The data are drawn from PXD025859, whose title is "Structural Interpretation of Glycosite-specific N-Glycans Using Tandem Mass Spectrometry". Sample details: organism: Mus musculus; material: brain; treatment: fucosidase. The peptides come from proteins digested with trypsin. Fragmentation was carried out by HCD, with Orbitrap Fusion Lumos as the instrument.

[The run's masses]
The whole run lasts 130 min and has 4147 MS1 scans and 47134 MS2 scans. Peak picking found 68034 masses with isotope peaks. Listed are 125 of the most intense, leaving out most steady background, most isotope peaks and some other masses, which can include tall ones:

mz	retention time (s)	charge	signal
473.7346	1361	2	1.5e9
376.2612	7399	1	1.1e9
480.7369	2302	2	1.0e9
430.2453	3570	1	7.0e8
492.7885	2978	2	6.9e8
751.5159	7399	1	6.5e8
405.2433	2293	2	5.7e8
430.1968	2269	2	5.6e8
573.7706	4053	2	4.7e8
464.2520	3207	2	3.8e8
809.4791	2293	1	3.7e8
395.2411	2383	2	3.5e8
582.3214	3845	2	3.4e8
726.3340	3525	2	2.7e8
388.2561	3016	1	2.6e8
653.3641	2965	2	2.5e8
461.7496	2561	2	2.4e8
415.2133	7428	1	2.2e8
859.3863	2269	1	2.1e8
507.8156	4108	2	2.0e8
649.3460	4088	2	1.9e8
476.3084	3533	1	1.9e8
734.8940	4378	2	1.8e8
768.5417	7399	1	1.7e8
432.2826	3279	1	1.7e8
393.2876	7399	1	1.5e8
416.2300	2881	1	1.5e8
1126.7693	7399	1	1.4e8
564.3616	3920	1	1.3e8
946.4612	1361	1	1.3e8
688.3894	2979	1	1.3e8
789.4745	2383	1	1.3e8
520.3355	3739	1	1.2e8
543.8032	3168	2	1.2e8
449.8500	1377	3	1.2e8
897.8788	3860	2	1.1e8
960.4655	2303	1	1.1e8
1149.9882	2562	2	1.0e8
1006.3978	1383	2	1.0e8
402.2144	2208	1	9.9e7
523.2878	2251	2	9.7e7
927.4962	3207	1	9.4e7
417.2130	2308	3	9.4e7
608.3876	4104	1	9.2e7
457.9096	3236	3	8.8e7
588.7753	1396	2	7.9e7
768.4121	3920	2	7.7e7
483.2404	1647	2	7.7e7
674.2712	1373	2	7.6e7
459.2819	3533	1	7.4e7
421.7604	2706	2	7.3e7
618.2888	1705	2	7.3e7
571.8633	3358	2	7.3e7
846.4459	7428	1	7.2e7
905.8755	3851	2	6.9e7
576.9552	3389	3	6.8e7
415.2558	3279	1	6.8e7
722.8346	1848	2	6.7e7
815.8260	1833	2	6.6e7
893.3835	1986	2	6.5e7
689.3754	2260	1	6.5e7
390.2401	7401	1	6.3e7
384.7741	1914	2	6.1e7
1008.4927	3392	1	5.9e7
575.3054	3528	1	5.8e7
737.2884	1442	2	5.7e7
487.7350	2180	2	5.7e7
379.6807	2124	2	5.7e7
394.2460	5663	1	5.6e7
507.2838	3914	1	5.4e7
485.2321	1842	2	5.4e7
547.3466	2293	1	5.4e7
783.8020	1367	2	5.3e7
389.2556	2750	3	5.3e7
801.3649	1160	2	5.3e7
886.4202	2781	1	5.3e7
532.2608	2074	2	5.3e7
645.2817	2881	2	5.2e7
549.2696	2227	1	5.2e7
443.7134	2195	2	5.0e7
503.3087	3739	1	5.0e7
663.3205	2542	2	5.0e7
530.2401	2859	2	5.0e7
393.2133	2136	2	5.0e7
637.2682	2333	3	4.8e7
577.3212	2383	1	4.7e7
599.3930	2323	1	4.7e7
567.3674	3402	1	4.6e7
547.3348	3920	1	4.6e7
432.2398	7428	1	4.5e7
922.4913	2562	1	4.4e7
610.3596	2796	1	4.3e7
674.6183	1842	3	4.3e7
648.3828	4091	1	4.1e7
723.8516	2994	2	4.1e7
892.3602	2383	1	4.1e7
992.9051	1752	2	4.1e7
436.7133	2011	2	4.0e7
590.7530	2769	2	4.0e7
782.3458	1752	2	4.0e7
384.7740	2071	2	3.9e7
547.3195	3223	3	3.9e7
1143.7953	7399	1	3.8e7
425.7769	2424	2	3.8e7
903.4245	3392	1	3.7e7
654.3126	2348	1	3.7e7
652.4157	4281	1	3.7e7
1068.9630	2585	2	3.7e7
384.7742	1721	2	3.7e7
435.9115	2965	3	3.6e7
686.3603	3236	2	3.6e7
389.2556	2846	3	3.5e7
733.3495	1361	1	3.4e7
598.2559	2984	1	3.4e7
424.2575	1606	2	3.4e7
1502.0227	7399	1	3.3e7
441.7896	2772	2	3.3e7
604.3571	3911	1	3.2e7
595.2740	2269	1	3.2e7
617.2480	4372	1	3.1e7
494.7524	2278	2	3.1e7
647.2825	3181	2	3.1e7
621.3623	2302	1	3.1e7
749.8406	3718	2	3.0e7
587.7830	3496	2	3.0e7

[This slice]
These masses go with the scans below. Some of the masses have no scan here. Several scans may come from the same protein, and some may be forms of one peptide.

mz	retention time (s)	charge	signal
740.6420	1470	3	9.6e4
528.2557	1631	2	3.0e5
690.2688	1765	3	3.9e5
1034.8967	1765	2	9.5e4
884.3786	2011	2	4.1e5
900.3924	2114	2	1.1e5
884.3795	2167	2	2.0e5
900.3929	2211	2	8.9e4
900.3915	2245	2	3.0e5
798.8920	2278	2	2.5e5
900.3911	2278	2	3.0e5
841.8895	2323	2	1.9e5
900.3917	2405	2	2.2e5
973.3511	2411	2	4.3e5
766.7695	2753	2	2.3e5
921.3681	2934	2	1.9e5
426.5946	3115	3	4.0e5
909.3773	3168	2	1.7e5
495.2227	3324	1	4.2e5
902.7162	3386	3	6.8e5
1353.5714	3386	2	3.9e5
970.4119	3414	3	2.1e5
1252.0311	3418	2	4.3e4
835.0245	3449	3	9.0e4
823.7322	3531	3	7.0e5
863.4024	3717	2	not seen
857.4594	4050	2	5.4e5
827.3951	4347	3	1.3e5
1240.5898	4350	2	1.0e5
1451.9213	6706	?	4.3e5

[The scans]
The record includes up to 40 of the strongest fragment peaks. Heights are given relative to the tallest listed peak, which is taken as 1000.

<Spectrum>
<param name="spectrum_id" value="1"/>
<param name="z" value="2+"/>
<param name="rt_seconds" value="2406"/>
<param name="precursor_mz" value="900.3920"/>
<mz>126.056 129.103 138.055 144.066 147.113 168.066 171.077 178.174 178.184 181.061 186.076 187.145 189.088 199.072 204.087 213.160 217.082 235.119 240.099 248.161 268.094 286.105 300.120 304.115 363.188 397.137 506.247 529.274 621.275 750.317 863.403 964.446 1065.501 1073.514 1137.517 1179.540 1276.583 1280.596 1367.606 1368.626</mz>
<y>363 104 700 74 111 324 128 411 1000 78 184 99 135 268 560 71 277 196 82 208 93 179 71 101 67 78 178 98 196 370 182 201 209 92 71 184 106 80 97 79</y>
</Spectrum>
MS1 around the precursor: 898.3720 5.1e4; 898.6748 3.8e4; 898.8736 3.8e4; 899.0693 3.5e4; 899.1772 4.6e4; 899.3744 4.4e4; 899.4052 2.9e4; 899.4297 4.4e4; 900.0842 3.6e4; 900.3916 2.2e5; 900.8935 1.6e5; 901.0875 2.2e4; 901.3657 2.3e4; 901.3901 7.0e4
Leading candidate: ESSESTNTTIEDE(+14.02)DTK (0.85) / another sequence or form (0.15)
From: Calcium/calmodulin-dependent protein kinase type II subunit alpha (Camk2a, P11798)
Matched peaks: y1 at 147.113; y2 at 248.161; y3 at 363.188; y4 at 506.247; y5 at 621.275; y6 at 750.317; y7 at 863.403; y8 at 964.446; y9 at 1065.501; y10 at 1179.540; y11 at 1280.596; b2 at 217.082; b3 at 304.115; y1-H2O at 129.103; b2-H2O at 199.072; b3-H2O at 286.105; a2 at 189.088

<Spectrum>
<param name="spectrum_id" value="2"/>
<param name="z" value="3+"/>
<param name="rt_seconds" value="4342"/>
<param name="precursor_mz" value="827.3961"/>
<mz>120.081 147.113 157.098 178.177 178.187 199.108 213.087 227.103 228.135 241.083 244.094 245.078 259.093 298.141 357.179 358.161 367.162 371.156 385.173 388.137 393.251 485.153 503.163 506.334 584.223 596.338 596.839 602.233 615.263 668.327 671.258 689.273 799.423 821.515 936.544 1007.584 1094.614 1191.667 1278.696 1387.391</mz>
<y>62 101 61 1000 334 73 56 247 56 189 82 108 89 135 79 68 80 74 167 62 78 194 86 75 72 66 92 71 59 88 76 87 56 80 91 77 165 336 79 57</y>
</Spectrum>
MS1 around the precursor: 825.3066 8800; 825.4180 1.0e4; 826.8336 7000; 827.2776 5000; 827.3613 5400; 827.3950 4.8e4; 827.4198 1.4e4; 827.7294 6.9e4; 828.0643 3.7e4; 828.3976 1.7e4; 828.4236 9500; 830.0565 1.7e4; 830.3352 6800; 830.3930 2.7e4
Leading candidate: EEEDVSSEPEASPSADTTILFVK (0.99)
From: Translocon-associated protein subunit alpha (Ssr1, Q9CY50)
Matched peaks: y1 at 147.113; y3 at 393.251; y4 at 506.334; y7 at 821.515; y8 at 936.544; y9 at 1007.584; y10 at 1094.614; y11 at 1191.667; y11++ at 596.338; y12 at 1278.696; b2 at 259.093; b3 at 388.137; b4 at 503.163; b5 at 602.233; b2-H2O at 241.083; b4-H2O at 485.153; b5-H2O at 584.223; b6-H2O at 671.258; internal EP-CO at 199.108; internal EP at 227.103; internal ED at 245.078; internal PEA at 298.141; internal PSAD at 371.156; internal PEAS at 385.173; imm F at 120.081; y11++ M+1 at 596.839

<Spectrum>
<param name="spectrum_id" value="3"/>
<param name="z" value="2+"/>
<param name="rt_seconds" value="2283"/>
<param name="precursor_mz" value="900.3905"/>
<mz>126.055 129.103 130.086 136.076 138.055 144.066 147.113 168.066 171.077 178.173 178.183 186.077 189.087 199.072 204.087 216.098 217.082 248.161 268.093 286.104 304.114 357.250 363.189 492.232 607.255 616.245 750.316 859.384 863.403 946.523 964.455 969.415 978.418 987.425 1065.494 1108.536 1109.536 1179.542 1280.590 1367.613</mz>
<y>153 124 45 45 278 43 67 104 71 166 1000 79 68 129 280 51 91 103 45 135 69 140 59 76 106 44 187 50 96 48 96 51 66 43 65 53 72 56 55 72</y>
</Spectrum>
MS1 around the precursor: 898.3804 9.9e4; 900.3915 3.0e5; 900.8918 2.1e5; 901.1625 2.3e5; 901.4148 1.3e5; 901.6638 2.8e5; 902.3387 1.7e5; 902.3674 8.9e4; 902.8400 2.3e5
The same precursor as scan 1, but 2 min earlier. A modification may sit on another residue here, which would move the fragments between the two sites. The peaks in common include that scan's y2, y3, y6, y7, y8, y9, y10 and y11.
Leading candidate: ESSESTNTTIE(+14.02)DEDTK (0.85) / another sequence or form (0.15)
From: Calcium/calmodulin-dependent protein kinase type II subunit alpha (Camk2a, P11798)
Matched peaks: y1 at 147.113; y2 at 248.161; y3 at 363.189; y4 at 492.232; y5 at 607.255; y6 at 750.316; y7 at 863.403; y8 at 964.455; y9 at 1065.494; y10 at 1179.542; y11 at 1280.590; y12 at 1367.613; b2 at 217.082; b3 at 304.114; y1-H2O at 129.103; y1-NH3 at 130.086; b2-H2O at 199.072; b3-H2O at 286.104; a2 at 189.087

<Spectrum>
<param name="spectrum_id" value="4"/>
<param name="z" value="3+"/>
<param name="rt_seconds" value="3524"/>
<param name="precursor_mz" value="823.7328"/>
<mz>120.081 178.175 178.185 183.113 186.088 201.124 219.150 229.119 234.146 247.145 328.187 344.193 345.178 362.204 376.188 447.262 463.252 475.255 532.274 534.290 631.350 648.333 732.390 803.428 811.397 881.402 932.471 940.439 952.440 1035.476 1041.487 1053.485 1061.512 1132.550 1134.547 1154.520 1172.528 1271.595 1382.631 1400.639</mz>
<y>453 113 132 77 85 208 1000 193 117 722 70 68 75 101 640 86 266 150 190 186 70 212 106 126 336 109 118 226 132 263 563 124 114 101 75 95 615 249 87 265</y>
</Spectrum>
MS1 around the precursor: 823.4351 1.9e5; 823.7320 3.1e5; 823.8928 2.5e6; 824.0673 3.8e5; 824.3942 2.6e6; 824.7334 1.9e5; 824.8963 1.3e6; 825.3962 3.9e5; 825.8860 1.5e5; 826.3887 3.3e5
Leading candidate: VTVDHAEEATVGQAEEATVGQAEK (0.99)
From: A-kinase anchor protein 5 (Akap5, D3YVF0)
Matched peaks: y4 at 475.255; y5 at 532.274; y7 at 732.390; y8 at 803.428; y9 at 932.471; y10 at 1061.512; y11 at 1132.550; b2 at 201.124; b8 at 881.402; b9 at 952.440; b10 at 1053.485; b2-H2O at 183.113; b10-H2O at 1035.476; b11-H2O at 1134.547
Probable second peptide in the scan: FVEVMTEYNATQSK, charge 2, m/z 823.89; its peaks: y2 at 234.146; b2 at 247.145; y3 at 362.204; b3 at 376.188; y4 at 463.252; y5 at 534.290; y6 at 648.333; y7 at 811.397; y8 at 940.439; y9 at 1041.487; y10 at 1172.528; y11 at 1271.595; y12 at 1400.639

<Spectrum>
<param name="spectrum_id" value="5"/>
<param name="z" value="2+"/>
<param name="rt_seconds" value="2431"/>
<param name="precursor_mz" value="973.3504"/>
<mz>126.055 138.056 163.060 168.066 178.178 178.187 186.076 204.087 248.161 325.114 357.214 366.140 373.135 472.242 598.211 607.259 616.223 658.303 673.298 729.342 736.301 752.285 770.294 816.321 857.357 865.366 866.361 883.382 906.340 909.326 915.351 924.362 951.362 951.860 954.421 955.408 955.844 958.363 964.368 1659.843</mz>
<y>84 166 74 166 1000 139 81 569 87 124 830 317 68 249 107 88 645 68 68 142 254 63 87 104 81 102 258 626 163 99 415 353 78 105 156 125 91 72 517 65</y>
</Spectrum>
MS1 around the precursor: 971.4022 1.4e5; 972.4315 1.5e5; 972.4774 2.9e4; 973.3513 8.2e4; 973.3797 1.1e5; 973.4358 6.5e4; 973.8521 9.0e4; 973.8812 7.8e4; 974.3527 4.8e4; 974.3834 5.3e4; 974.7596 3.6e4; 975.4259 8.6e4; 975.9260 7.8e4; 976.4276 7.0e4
Leading candidate: ESSES(+79.97)TNTT(+79.97)IEDEDTK (0.10) / ESS(+79.97)ESTNTT(+79.97)IEDEDTK (0.10) / ESSES(+79.97)TNT(+79.97)TIEDEDTK (0.10) / ESS(+79.97)ESTNT(+79.97)TIEDEDTK (0.10) / another sequence or form (0.60)
The doubt is over which residue is modified.
From: Calcium/calmodulin-dependent protein kinase type II subunit alpha (Camk2a, P11798), if the peptide is right
Matched peaks for the leading candidate: y2 at 248.161; y5 at 607.259; y6 at 736.301; y14-H3PO4++ at 816.321; precursor-H3PO4++ at 924.362

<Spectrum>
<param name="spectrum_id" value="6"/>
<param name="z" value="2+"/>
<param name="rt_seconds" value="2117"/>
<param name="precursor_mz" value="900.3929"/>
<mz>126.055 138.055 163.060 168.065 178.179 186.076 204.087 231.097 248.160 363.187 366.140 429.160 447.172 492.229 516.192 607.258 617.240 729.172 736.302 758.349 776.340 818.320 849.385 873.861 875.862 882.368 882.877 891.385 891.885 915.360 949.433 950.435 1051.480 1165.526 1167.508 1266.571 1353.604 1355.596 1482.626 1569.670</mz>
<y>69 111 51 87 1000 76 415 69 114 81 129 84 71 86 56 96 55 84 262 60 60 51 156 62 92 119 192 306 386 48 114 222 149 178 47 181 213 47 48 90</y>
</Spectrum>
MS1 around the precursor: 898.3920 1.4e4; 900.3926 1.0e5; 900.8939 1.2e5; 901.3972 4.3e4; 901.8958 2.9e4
Same precursor as scan 3, but 3 min earlier. A modification may sit on another residue here, which would move the fragments between the two sites. Recurring here: scan 3's y2, y3, y4 and y5.
Leading candidate: E(+14.02)SSESTNTTIEDEDTK (0.90)
From: Calcium/calmodulin-dependent protein kinase type II subunit alpha (Camk2a, P11798)
Matched peaks: y2 at 248.160; y3 at 363.187; y4 at 492.229; y5 at 607.258; y6 at 736.302; y7 at 849.385; y8 at 950.435; y9 at 1051.480; y10 at 1165.526; y11 at 1266.571; y12 at 1353.604; y14 at 1569.670; b2 at 231.097; b4 at 447.172; y14-H2O++ at 776.340; b4-H2O at 429.160; b5-H2O at 516.192; b6-H2O at 617.240; precursor-H2O++ at 891.385; precursor-H2O++ M+1 at 891.885

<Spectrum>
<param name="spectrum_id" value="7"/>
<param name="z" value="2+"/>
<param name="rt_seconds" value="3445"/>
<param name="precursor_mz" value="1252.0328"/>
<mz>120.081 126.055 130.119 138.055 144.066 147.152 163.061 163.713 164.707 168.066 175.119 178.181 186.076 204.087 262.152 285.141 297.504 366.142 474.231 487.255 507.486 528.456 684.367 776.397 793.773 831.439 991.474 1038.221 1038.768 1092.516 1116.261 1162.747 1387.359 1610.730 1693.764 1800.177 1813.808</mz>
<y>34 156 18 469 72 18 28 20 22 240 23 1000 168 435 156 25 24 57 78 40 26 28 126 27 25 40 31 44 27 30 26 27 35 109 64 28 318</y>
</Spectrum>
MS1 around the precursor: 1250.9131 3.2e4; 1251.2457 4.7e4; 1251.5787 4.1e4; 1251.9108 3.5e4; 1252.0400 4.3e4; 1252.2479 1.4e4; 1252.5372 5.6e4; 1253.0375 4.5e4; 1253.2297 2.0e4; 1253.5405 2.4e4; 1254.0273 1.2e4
Leading candidate: FEN(+892.32)QTC(+57.02)FPLPDSR (0.90)
From: Versican core protein (Vcan, Q62059)
Matched peaks: y1 at 175.119; y2 at 262.152; y4 at 474.231; y6 at 684.367; y7 at 831.439; y8 at 991.474; y9 at 1092.516; HexNAc fragment oxonium at 138.055; HexNAc fragment oxonium at 144.066; HexNAc-2H2O oxonium at 168.066; HexNAc-H2O oxonium at 186.076; HexNAc oxonium at 204.087; HexHexNAc oxonium at 366.142; Y0 at 1610.730; Y1 at 1813.808; imm F at 120.081

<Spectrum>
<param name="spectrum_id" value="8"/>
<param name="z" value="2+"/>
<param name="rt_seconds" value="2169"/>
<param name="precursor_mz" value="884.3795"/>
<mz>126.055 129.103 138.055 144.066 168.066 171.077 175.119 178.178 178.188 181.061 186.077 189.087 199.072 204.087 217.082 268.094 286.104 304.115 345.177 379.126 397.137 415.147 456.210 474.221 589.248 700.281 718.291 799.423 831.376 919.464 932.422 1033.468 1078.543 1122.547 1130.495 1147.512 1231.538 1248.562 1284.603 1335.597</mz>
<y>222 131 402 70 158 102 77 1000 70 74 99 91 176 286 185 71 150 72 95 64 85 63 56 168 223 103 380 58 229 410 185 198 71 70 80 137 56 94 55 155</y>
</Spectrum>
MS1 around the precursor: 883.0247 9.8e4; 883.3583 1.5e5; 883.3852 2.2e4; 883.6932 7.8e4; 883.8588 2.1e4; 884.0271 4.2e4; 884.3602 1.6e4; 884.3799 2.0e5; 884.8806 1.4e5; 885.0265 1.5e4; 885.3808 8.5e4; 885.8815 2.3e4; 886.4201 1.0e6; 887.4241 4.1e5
Compared with scan 3, this peptide measures about 32.02 Da lighter. The peaks in common include that scan's b2 and b3. Moved by the same mass: scan 3's y6 to 718.291, y7 to 831.376, y8 to 932.422, y9 to 1033.468, y10 to 1147.512.
Leading candidate: ESSESTNTTIEDED(-18.01)TK (0.75) / ESSESTNTTIEDEDT(-18.01)K (0.15) / another sequence or form (0.10)
The doubt is over which residue is modified.
From: Calcium/calmodulin-dependent protein kinase type II subunit alpha (Camk2a, P11798)
Matched peaks for the leading candidate: y3 at 345.177; y4 at 474.221; y5 at 589.248; y6 at 718.291; y7 at 831.376; y8 at 932.422; y9 at 1033.468; y10 at 1147.512; y11 at 1248.562; y12 at 1335.597; b2 at 217.082; b3 at 304.115; y1-H2O at 129.103; y4-H2O at 456.210; y6-H2O at 700.281; y10-NH3 at 1130.495; y11-NH3 at 1231.538; b2-H2O at 199.072; b3-H2O at 286.104; b4-H2O at 415.147; a2 at 189.087

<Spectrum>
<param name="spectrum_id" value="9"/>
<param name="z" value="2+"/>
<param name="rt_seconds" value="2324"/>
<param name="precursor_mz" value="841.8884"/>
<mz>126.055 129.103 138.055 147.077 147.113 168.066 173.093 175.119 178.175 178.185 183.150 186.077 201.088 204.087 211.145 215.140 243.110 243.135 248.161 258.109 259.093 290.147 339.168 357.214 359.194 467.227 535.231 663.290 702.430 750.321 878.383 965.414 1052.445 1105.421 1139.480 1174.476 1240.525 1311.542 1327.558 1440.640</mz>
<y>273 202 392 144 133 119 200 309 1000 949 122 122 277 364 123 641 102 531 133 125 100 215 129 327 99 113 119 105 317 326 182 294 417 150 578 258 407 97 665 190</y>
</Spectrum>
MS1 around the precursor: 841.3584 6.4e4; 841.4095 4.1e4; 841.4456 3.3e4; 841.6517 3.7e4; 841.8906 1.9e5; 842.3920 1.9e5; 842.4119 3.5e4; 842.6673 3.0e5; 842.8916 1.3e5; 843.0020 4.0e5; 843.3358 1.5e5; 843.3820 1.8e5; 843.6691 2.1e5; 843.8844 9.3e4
Leading candidate: ELLSTSSSQSQC(+57.02)AER (0.99)
From: WD repeat-containing protein 91 (Wdr91, Q7TMQ7)
Matched peaks: y1 at 175.119; y4 at 535.231; y5 at 663.290; y6 at 750.321; y7 at 878.383; y8 at 965.414; y9 at 1052.445; y10 at 1139.480; y11 at 1240.525; y12 at 1327.558; y13 at 1440.640; b2 at 243.135; a2 at 215.140; internal AE-CO at 173.093; internal AE at 201.088

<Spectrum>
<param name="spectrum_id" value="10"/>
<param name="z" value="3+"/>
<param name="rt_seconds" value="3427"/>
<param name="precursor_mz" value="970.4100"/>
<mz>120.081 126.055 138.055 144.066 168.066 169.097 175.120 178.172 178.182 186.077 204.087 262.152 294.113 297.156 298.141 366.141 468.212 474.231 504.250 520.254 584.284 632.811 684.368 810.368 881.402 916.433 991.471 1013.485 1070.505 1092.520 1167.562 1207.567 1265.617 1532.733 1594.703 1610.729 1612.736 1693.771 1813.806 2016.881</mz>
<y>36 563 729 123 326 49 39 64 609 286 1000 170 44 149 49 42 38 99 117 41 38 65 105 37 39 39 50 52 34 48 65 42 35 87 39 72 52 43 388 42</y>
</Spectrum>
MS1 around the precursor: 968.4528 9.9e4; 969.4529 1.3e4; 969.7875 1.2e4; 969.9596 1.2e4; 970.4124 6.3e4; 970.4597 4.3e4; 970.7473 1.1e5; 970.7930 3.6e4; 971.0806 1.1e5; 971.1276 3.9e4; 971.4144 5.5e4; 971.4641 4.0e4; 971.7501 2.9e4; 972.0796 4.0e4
Leading candidate: FEN(+1298.48)QTC(+57.02)FPLPDSR (0.90)
From: Versican core protein (Vcan, Q62059)
Matched peaks: y1 at 175.120; y2 at 262.152; y4 at 474.231; y6 at 684.368; y8 at 991.471; y9 at 1092.520; HexNAc fragment oxonium at 138.055; HexNAc fragment oxonium at 144.066; HexNAc-2H2O oxonium at 168.066; HexNAc-H2O oxonium at 186.077; HexNAc oxonium at 204.087; HexHexNAc oxonium at 366.141; Y0 at 1610.729; Y1 at 1813.806; Y2 at 2016.881; imm F at 120.081

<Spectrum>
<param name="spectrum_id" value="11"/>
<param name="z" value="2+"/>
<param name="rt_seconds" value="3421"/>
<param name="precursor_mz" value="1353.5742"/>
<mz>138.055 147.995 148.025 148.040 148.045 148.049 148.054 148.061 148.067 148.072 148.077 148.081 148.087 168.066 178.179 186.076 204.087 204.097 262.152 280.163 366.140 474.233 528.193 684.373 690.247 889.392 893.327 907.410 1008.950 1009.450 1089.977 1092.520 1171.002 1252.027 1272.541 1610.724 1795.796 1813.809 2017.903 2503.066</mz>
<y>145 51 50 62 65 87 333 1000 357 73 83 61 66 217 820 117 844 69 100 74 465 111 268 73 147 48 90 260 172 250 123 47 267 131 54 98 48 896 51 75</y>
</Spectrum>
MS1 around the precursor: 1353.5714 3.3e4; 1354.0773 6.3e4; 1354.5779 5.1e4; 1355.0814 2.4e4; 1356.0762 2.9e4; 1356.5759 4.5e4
Leading candidate: FEN(+1095.40)QTC(+57.02)FPLPDSR (0.90)
From: Versican core protein (Vcan, Q62059)
Matched peaks: y2 at 262.152; y4 at 474.233; y6 at 684.373; y9 at 1092.520; HexNAc fragment oxonium at 138.055; HexNAc-2H2O oxonium at 168.066; HexNAc-H2O oxonium at 186.076; HexNAc oxonium at 204.087; HexHexNAc oxonium at 366.140; Hex2HexNAc oxonium at 528.193; Y1++ at 907.410; Y2++ at 1008.950; Y3++ at 1089.977; Y4++ at 1171.002; Y5++ at 1252.027; Y0 at 1610.724; Y1 at 1813.809; Y5 at 2503.066; Y2++ M+1 at 1009.450

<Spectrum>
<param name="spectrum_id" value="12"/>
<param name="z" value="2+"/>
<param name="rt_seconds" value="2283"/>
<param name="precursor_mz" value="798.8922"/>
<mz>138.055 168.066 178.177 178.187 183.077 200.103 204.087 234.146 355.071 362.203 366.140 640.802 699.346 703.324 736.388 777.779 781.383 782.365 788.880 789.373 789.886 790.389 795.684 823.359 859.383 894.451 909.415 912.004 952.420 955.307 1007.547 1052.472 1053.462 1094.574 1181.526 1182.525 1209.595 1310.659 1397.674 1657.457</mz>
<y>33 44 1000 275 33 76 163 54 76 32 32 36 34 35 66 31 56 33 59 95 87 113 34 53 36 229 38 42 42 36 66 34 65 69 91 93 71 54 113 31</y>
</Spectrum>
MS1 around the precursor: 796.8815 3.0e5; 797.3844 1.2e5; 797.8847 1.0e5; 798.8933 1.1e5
Leading candidate: AQSTDSLGTSSSLQSK (0.99)
From: Rab GTPase-binding effector protein 1 (Rabep1, O35551)
Matched peaks: y2 at 234.146; y3 at 362.203; y7 at 736.388; y9 at 894.451; y10 at 1007.547; y11 at 1094.574; y12 at 1209.595; y13 at 1310.659; y14 at 1397.674; y14++ at 699.346; b2 at 200.103; b7 at 703.324; b2-NH3 at 183.077; precursor-H2O++ at 789.886; precursor-NH3++ at 790.389

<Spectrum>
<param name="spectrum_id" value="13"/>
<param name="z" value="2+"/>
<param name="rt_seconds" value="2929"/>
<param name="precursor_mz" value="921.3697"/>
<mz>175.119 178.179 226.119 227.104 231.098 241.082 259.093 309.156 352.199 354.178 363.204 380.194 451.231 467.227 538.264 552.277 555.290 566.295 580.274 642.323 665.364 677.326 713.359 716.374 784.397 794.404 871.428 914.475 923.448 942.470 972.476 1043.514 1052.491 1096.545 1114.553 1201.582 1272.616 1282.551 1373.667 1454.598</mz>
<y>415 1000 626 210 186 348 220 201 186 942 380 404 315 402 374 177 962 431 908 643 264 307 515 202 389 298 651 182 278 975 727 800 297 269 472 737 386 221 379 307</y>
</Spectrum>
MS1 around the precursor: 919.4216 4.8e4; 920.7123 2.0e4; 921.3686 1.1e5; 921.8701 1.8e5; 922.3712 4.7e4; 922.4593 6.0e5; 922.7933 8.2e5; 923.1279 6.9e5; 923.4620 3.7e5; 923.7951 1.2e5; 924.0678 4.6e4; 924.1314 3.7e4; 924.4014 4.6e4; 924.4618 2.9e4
Leading candidate: EEEGDDDEEEVVYER (0.99)
From: 17S U2 SnRNP complex component HTATSF1 (Htatsf1, Q8BGC0)
Matched peaks: y1 at 175.119; y3 at 467.227; y4 at 566.295; y5 at 665.364; y6 at 794.404; y7 at 923.448; y8 at 1052.491; y10 at 1282.551; y12 at 1454.598; b2 at 259.093; b2-H2O at 241.082; a2 at 231.098

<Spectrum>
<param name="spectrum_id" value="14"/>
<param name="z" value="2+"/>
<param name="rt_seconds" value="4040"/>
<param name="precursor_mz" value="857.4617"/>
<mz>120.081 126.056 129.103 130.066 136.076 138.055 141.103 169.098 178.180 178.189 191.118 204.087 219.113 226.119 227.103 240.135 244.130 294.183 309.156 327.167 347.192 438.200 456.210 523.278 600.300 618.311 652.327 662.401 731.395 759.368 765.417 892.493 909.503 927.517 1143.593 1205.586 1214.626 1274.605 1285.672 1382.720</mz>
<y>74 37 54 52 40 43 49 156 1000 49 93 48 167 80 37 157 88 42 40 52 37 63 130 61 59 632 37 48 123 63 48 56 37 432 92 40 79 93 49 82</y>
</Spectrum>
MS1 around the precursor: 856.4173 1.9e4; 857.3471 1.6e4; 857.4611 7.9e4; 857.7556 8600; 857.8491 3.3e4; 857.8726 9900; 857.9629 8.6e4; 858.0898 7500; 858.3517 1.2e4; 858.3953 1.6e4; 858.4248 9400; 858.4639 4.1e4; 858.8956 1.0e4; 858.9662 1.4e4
Leading candidate: FALPAASEPVIPSSAEK (0.99)
From: Reticulon-4 (Rtn4, Q99P72)
Matched peaks: y3 at 347.192; y6 at 618.311; y7 at 731.395; y9 at 927.517; y11 at 1143.593; y12 at 1214.626; y13 at 1285.672; y14 at 1382.720; b2 at 219.113; y1-H2O at 129.103; y6-H2O at 600.300; y9-H2O at 909.503; a2 at 191.118; internal PA-CO at 141.103; internal PA at 169.098; internal EP at 227.103; internal PAA at 240.135; internal PAAS at 327.167; internal PAASE at 456.210; imm F at 120.081

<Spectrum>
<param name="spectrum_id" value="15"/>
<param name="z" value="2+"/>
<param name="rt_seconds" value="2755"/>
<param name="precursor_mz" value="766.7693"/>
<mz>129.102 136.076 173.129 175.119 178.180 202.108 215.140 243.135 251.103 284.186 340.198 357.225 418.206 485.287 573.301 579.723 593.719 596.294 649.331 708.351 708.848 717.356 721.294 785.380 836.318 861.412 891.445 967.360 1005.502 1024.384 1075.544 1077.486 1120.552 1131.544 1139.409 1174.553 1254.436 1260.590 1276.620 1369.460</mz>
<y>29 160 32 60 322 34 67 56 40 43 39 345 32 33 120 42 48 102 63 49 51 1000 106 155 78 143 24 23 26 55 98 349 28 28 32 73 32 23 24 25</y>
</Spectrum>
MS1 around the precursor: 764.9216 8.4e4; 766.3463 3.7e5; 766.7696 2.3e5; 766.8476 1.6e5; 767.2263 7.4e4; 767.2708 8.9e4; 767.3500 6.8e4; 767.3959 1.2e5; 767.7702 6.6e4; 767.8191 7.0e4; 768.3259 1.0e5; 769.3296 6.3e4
Leading candidate: YDDDGMDGMDNER (0.99)
From: RAC-gamma serine/threonine-protein kinase (Akt3, Q9WUA6)
Matched peaks: y1 at 175.119; y3 at 418.206; y6 at 721.294; y7 at 836.318; y8 at 967.360; y9 at 1024.384; y10 at 1139.409; y11 at 1254.436; y12 at 1369.460; a2 at 251.103; imm Y at 136.076

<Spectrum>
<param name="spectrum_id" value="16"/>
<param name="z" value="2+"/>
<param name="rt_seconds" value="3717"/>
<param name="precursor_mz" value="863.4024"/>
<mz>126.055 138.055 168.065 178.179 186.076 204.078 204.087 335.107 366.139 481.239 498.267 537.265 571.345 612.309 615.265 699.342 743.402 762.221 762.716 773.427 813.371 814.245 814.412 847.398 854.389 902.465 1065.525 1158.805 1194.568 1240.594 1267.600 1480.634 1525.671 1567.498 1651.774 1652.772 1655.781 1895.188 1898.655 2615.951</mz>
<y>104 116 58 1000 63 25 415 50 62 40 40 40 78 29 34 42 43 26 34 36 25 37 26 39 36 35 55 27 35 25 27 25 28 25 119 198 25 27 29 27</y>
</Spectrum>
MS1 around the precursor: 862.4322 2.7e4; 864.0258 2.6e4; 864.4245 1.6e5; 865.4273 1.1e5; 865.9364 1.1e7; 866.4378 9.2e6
Leading candidate: SIDSEEYEAMPVEVK (0.90)
From: Acylglycerol kinase, mitochondrial (Agk, Q9ESW4)
Matched peaks: y5 at 571.345; y7 at 773.427; y8 at 902.465; y9 at 1065.525; y10 at 1194.568; y13 at 1525.671; precursor-H2O++ at 854.389

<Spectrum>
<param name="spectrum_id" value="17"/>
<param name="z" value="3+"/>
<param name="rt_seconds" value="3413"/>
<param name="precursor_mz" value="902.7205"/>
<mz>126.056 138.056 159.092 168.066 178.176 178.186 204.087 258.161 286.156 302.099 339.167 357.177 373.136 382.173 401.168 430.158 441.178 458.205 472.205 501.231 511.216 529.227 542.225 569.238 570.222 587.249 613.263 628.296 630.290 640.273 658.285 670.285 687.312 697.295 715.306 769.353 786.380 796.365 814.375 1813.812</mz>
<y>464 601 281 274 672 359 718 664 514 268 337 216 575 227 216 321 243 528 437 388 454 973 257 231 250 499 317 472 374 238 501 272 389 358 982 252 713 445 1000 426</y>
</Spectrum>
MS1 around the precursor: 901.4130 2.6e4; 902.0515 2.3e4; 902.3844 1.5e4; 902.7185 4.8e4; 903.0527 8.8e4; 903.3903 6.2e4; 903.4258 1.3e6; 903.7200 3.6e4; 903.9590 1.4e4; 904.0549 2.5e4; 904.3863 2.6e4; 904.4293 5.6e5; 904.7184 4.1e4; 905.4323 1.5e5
Leading candidate: unidentified

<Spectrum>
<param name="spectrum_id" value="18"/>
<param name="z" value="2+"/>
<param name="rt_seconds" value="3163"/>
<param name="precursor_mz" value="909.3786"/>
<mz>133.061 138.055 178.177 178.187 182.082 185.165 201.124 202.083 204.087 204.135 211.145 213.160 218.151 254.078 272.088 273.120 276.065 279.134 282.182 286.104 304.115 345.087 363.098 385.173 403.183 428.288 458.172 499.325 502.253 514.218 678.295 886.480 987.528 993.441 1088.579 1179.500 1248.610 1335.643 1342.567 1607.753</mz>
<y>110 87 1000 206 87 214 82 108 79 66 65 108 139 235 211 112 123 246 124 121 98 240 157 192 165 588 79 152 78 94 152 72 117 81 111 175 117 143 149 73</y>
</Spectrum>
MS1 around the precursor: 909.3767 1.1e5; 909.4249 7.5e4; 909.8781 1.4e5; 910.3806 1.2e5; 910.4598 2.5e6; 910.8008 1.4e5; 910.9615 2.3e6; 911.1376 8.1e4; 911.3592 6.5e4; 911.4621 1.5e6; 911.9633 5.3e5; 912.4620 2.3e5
Leading candidate: DC(+57.02)SIYGEDTVTDEEGK (0.90)
From: BOS complex subunit NOMO1 (Nomo1, Q6GQT9) (or a close relative)
Matched peaks: y2 at 204.135; y6 at 678.295; y9 at 993.441; y11 at 1179.500; y12 at 1342.567; b2 at 276.065; b3 at 363.098; b3-H2O at 345.087; b4-H2O at 458.172

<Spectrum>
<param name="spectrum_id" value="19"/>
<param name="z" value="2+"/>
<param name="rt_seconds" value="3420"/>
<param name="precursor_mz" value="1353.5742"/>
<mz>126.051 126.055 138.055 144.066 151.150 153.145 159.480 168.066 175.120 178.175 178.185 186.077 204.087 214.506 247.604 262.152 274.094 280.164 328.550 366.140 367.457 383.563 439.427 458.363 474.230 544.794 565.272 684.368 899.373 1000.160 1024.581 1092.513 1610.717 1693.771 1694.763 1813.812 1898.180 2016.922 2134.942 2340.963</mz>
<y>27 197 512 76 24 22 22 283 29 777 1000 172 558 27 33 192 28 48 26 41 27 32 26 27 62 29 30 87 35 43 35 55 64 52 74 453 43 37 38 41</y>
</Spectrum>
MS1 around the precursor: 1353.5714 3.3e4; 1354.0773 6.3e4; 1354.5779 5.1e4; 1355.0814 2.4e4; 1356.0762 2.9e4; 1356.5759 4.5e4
Leading candidate: FEN(+1095.40)QTC(+57.02)FPLPDSR (0.90)
From: Versican core protein (Vcan, Q62059)
Matched peaks: y1 at 175.120; y2 at 262.152; y4 at 474.230; y6 at 684.368; y9 at 1092.513; HexNAc fragment oxonium at 138.055; HexNAc fragment oxonium at 144.066; HexNAc-2H2O oxonium at 168.066; HexNAc-H2O oxonium at 186.077; HexNAc oxonium at 204.087; HexHexNAc oxonium at 366.140; Y0 at 1610.717; Y1 at 1813.812; Y4 at 2340.963

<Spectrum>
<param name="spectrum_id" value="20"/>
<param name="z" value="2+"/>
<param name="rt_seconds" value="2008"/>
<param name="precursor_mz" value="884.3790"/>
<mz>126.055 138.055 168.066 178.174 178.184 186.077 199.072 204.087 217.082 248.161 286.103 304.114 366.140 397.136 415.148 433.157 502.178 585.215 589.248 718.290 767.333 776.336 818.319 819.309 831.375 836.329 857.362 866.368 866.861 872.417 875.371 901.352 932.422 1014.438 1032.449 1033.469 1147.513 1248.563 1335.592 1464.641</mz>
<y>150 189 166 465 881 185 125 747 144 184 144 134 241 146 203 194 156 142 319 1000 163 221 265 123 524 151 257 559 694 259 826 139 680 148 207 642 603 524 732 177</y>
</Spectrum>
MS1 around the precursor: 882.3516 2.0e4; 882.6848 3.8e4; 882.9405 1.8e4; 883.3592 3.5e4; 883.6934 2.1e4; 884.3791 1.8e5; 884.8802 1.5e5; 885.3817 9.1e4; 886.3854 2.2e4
Leading candidate: ESSESTNTTIED(-18.01)EDTK (0.40) / ESSESTNTTIEDED(-18.01)TK (0.40) / ESSESTNTTIEDE(-18.01)DTK (0.05)
The doubt is over which residue is modified.
From: Calcium/calmodulin-dependent protein kinase type II subunit alpha (Camk2a, P11798)
Matched peaks for the leading candidate: y2 at 248.161; y5 at 589.248; y6 at 718.290; y7 at 831.375; y8 at 932.422; y9 at 1033.469; y10 at 1147.513; y11 at 1248.563; y12 at 1335.592; y13 at 1464.641; y14++ at 776.336; b2 at 217.082; b3 at 304.114; b4 at 433.157; b8 at 836.329; y14-H2O++ at 767.333; b2-H2O at 199.072; b3-H2O at 286.103; b4-H2O at 415.148; b5-H2O at 502.178; b8-H2O at 818.319; b8-NH3 at 819.309; b10-H2O at 1032.449; precursor-H2O++ at 875.371

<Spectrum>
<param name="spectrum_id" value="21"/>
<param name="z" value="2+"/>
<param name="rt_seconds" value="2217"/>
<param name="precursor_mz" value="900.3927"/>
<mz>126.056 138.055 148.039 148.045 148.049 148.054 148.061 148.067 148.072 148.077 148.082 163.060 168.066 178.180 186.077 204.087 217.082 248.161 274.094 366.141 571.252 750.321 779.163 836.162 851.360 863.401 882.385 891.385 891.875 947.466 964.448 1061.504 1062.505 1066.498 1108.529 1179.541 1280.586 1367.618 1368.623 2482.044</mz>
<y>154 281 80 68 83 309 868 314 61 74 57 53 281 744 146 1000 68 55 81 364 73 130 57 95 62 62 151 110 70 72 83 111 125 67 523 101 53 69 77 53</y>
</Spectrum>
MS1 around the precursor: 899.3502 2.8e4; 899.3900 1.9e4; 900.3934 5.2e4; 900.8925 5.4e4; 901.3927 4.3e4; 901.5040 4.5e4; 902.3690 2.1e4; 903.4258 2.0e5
Leading candidate: unassigned

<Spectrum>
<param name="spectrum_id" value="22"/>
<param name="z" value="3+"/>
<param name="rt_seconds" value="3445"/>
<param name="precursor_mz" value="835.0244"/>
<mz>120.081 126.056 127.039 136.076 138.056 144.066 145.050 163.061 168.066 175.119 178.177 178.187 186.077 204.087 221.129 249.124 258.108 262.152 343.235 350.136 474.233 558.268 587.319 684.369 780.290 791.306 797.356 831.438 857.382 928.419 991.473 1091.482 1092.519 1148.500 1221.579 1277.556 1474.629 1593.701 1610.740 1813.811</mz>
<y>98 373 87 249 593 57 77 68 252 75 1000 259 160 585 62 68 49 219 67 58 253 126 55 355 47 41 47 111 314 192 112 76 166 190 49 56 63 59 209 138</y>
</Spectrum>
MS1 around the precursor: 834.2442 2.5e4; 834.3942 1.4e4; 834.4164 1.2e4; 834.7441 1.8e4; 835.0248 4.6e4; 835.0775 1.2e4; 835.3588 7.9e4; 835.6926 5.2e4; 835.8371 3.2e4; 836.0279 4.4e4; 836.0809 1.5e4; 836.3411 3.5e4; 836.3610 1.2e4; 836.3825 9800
Leading candidate: FEN(+892.32)QTC(+57.02)FPLPDSR (0.90)
From: Versican core protein (Vcan, Q62059)
Matched peaks: y1 at 175.119; y2 at 262.152; y4 at 474.233; y5 at 587.319; y6 at 684.369; y7 at 831.438; y8 at 991.473; y9 at 1092.519; a2 at 249.124; HexNAc fragment oxonium at 138.056; HexNAc fragment oxonium at 144.066; HexNAc-2H2O oxonium at 168.066; HexNAc-H2O oxonium at 186.077; HexNAc oxonium at 204.087; Y0 at 1610.740; Y1 at 1813.811; imm F at 120.081

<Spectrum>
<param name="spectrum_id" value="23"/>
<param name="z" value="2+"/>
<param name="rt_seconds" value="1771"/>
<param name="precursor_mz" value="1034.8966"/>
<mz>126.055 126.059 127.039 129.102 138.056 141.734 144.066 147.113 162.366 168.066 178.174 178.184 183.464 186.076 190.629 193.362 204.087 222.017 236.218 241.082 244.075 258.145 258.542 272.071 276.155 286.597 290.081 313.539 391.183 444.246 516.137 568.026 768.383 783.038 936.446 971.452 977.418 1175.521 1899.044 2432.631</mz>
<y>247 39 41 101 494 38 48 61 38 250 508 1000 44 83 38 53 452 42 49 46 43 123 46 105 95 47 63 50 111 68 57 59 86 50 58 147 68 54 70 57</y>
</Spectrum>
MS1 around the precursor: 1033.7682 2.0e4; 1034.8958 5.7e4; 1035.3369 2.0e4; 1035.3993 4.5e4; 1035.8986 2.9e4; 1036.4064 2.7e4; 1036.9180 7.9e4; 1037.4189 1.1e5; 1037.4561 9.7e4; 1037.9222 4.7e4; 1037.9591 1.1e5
Leading candidate: EC(+57.02)EDADDKEEDNDIDEK (0.90)
From: 17S U2 SnRNP complex component HTATSF1 (Htatsf1, Q8BGC0)
Matched peaks: y1 at 147.113; y2 at 276.155; y3 at 391.183; b2 at 290.081; y1-H2O at 129.102; y2-H2O at 258.145; b2-H2O at 272.071; b4-H2O at 516.137

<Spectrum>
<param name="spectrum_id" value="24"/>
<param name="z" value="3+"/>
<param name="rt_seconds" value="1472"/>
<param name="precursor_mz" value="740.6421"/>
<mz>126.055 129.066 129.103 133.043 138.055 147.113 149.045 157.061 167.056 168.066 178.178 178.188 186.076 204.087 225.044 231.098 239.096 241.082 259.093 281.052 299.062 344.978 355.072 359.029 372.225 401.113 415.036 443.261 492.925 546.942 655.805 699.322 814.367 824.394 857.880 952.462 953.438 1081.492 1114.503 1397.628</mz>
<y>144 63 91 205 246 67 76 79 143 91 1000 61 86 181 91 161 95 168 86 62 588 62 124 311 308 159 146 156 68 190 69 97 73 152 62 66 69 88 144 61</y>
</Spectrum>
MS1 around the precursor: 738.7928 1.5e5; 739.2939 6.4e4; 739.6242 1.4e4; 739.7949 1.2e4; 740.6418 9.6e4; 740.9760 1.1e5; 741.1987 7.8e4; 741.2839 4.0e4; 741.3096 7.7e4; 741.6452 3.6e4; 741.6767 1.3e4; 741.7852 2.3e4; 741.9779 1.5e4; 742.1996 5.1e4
Leading candidate: EEC(+57.02)SSTESTQQEHEDAPGAK (0.99)
From: Pleckstrin homology-like domain family B member 1 (Phldb1, Q6PDH0)
Matched peaks: y1 at 147.113; y4 at 372.225; y5 at 443.261; y8 at 824.394; y9 at 953.438; y10 at 1081.492; y12++ at 655.805; y13 at 1397.628; y13++ at 699.322; y15++ at 814.367; y16++ at 857.880; b2 at 259.093; y1-H2O at 129.103; b2-H2O at 241.082; b3-H2O at 401.113; a2 at 231.098; imm C(cam) at 133.043

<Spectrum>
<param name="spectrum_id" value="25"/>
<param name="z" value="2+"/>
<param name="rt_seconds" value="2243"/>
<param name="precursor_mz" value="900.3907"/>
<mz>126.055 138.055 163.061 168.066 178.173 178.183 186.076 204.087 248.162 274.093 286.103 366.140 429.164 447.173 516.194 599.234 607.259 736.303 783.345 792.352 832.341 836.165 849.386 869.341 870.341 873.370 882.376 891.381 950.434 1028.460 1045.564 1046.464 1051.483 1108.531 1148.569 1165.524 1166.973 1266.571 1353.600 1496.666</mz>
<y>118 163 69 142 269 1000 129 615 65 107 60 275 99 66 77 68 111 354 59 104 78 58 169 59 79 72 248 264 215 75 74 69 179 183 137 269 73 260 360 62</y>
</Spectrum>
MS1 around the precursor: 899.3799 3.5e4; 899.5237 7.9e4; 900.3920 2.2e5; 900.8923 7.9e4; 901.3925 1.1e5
The same precursor as scan 6, but 2 min later. A modification may sit on another residue here, which would move the fragments between the two sites. Shared peaks include scan 6's y5, y6, y7, y8, y9, y10, y11 and y12.
Leading candidate: ESSE(+14.02)STNTTIEDEDTK (0.90)
From: Calcium/calmodulin-dependent protein kinase type II subunit alpha (Camk2a, P11798)
Matched peaks: y2 at 248.162; y5 at 607.259; y6 at 736.303; y7 at 849.386; y8 at 950.434; y9 at 1051.483; y10 at 1165.524; y11 at 1266.571; y12 at 1353.600; y13 at 1496.666; y14++ at 792.352; b4 at 447.173; y14-H2O++ at 783.345; b3-H2O at 286.103; b4-H2O at 429.164; b5-H2O at 516.194; b8-H2O at 832.341; b10-H2O at 1046.464; precursor-H2O++ at 891.381

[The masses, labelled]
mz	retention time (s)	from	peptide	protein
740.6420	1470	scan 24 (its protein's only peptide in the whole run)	EEC(+57.02)SSTESTQQEHEDAPGAK	Phldb1 (rests on one peptide)
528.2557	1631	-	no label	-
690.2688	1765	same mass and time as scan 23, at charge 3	EC(+57.02)EDADDKEEDNDIDEK	Htatsf1
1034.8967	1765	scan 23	EC(+57.02)EDADDKEEDNDIDEK	Htatsf1
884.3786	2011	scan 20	ESSESTNTTIED(-18.01)EDTK (site uncertain)	Camk2a
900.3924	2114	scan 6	E(+14.02)SSESTNTTIEDEDTK	Camk2a
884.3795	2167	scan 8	ESSESTNTTIEDED(-18.01)TK (site uncertain)	Camk2a
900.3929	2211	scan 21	no label	-
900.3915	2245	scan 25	ESSE(+14.02)STNTTIEDEDTK	Camk2a
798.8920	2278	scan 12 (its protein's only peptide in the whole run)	AQSTDSLGTSSSLQSK	Rabep1 (rests on one peptide)
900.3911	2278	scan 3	ESSESTNTTIE(+14.02)DEDTK	Camk2a
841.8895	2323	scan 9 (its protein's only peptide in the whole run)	ELLSTSSSQSQC(+57.02)AER	Wdr91 (rests on one peptide)
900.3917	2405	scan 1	ESSESTNTTIEDE(+14.02)DTK	Camk2a
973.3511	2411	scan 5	ESSES(+79.97)TNTT(+79.97)IEDEDTK (only a guess)	Camk2a, if the peptide is right
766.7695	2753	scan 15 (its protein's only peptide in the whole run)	YDDDGMDGMDNER	Akt3 (rests on one peptide)
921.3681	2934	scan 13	EEEGDDDEEEVVYER	Htatsf1
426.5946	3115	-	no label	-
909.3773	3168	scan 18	DC(+57.02)SIYGEDTVTDEEGK	Nomo1 (or a close relative)
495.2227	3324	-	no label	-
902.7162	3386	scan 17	no label	-
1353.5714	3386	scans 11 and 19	FEN(+1095.40)QTC(+57.02)FPLPDSR	Vcan
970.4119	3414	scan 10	FEN(+1298.48)QTC(+57.02)FPLPDSR	Vcan
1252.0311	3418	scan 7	FEN(+892.32)QTC(+57.02)FPLPDSR	Vcan
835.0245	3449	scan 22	FEN(+892.32)QTC(+57.02)FPLPDSR	Vcan
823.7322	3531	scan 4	VTVDHAEEATVGQAEEATVGQAEK	Akap5
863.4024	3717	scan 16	SIDSEEYEAMPVEVK	Agk
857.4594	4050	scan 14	FALPAASEPVIPSSAEK	Rtn4
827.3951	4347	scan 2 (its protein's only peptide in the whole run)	EEEDVSSEPEASPSADTTILFVK	Ssr1 (rests on one peptide)
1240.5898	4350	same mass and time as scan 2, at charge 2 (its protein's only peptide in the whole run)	EEEDVSSEPEASPSADTTILFVK	Ssr1 (rests on one peptide)
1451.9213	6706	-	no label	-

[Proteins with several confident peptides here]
- Scans 13 and 23: 2 peptides of 17S U2 SnRNP complex component HTATSF1 (Htatsf1, Q8BGC0). These scans cover residues 625-639 and 658-674 of its 757 residues.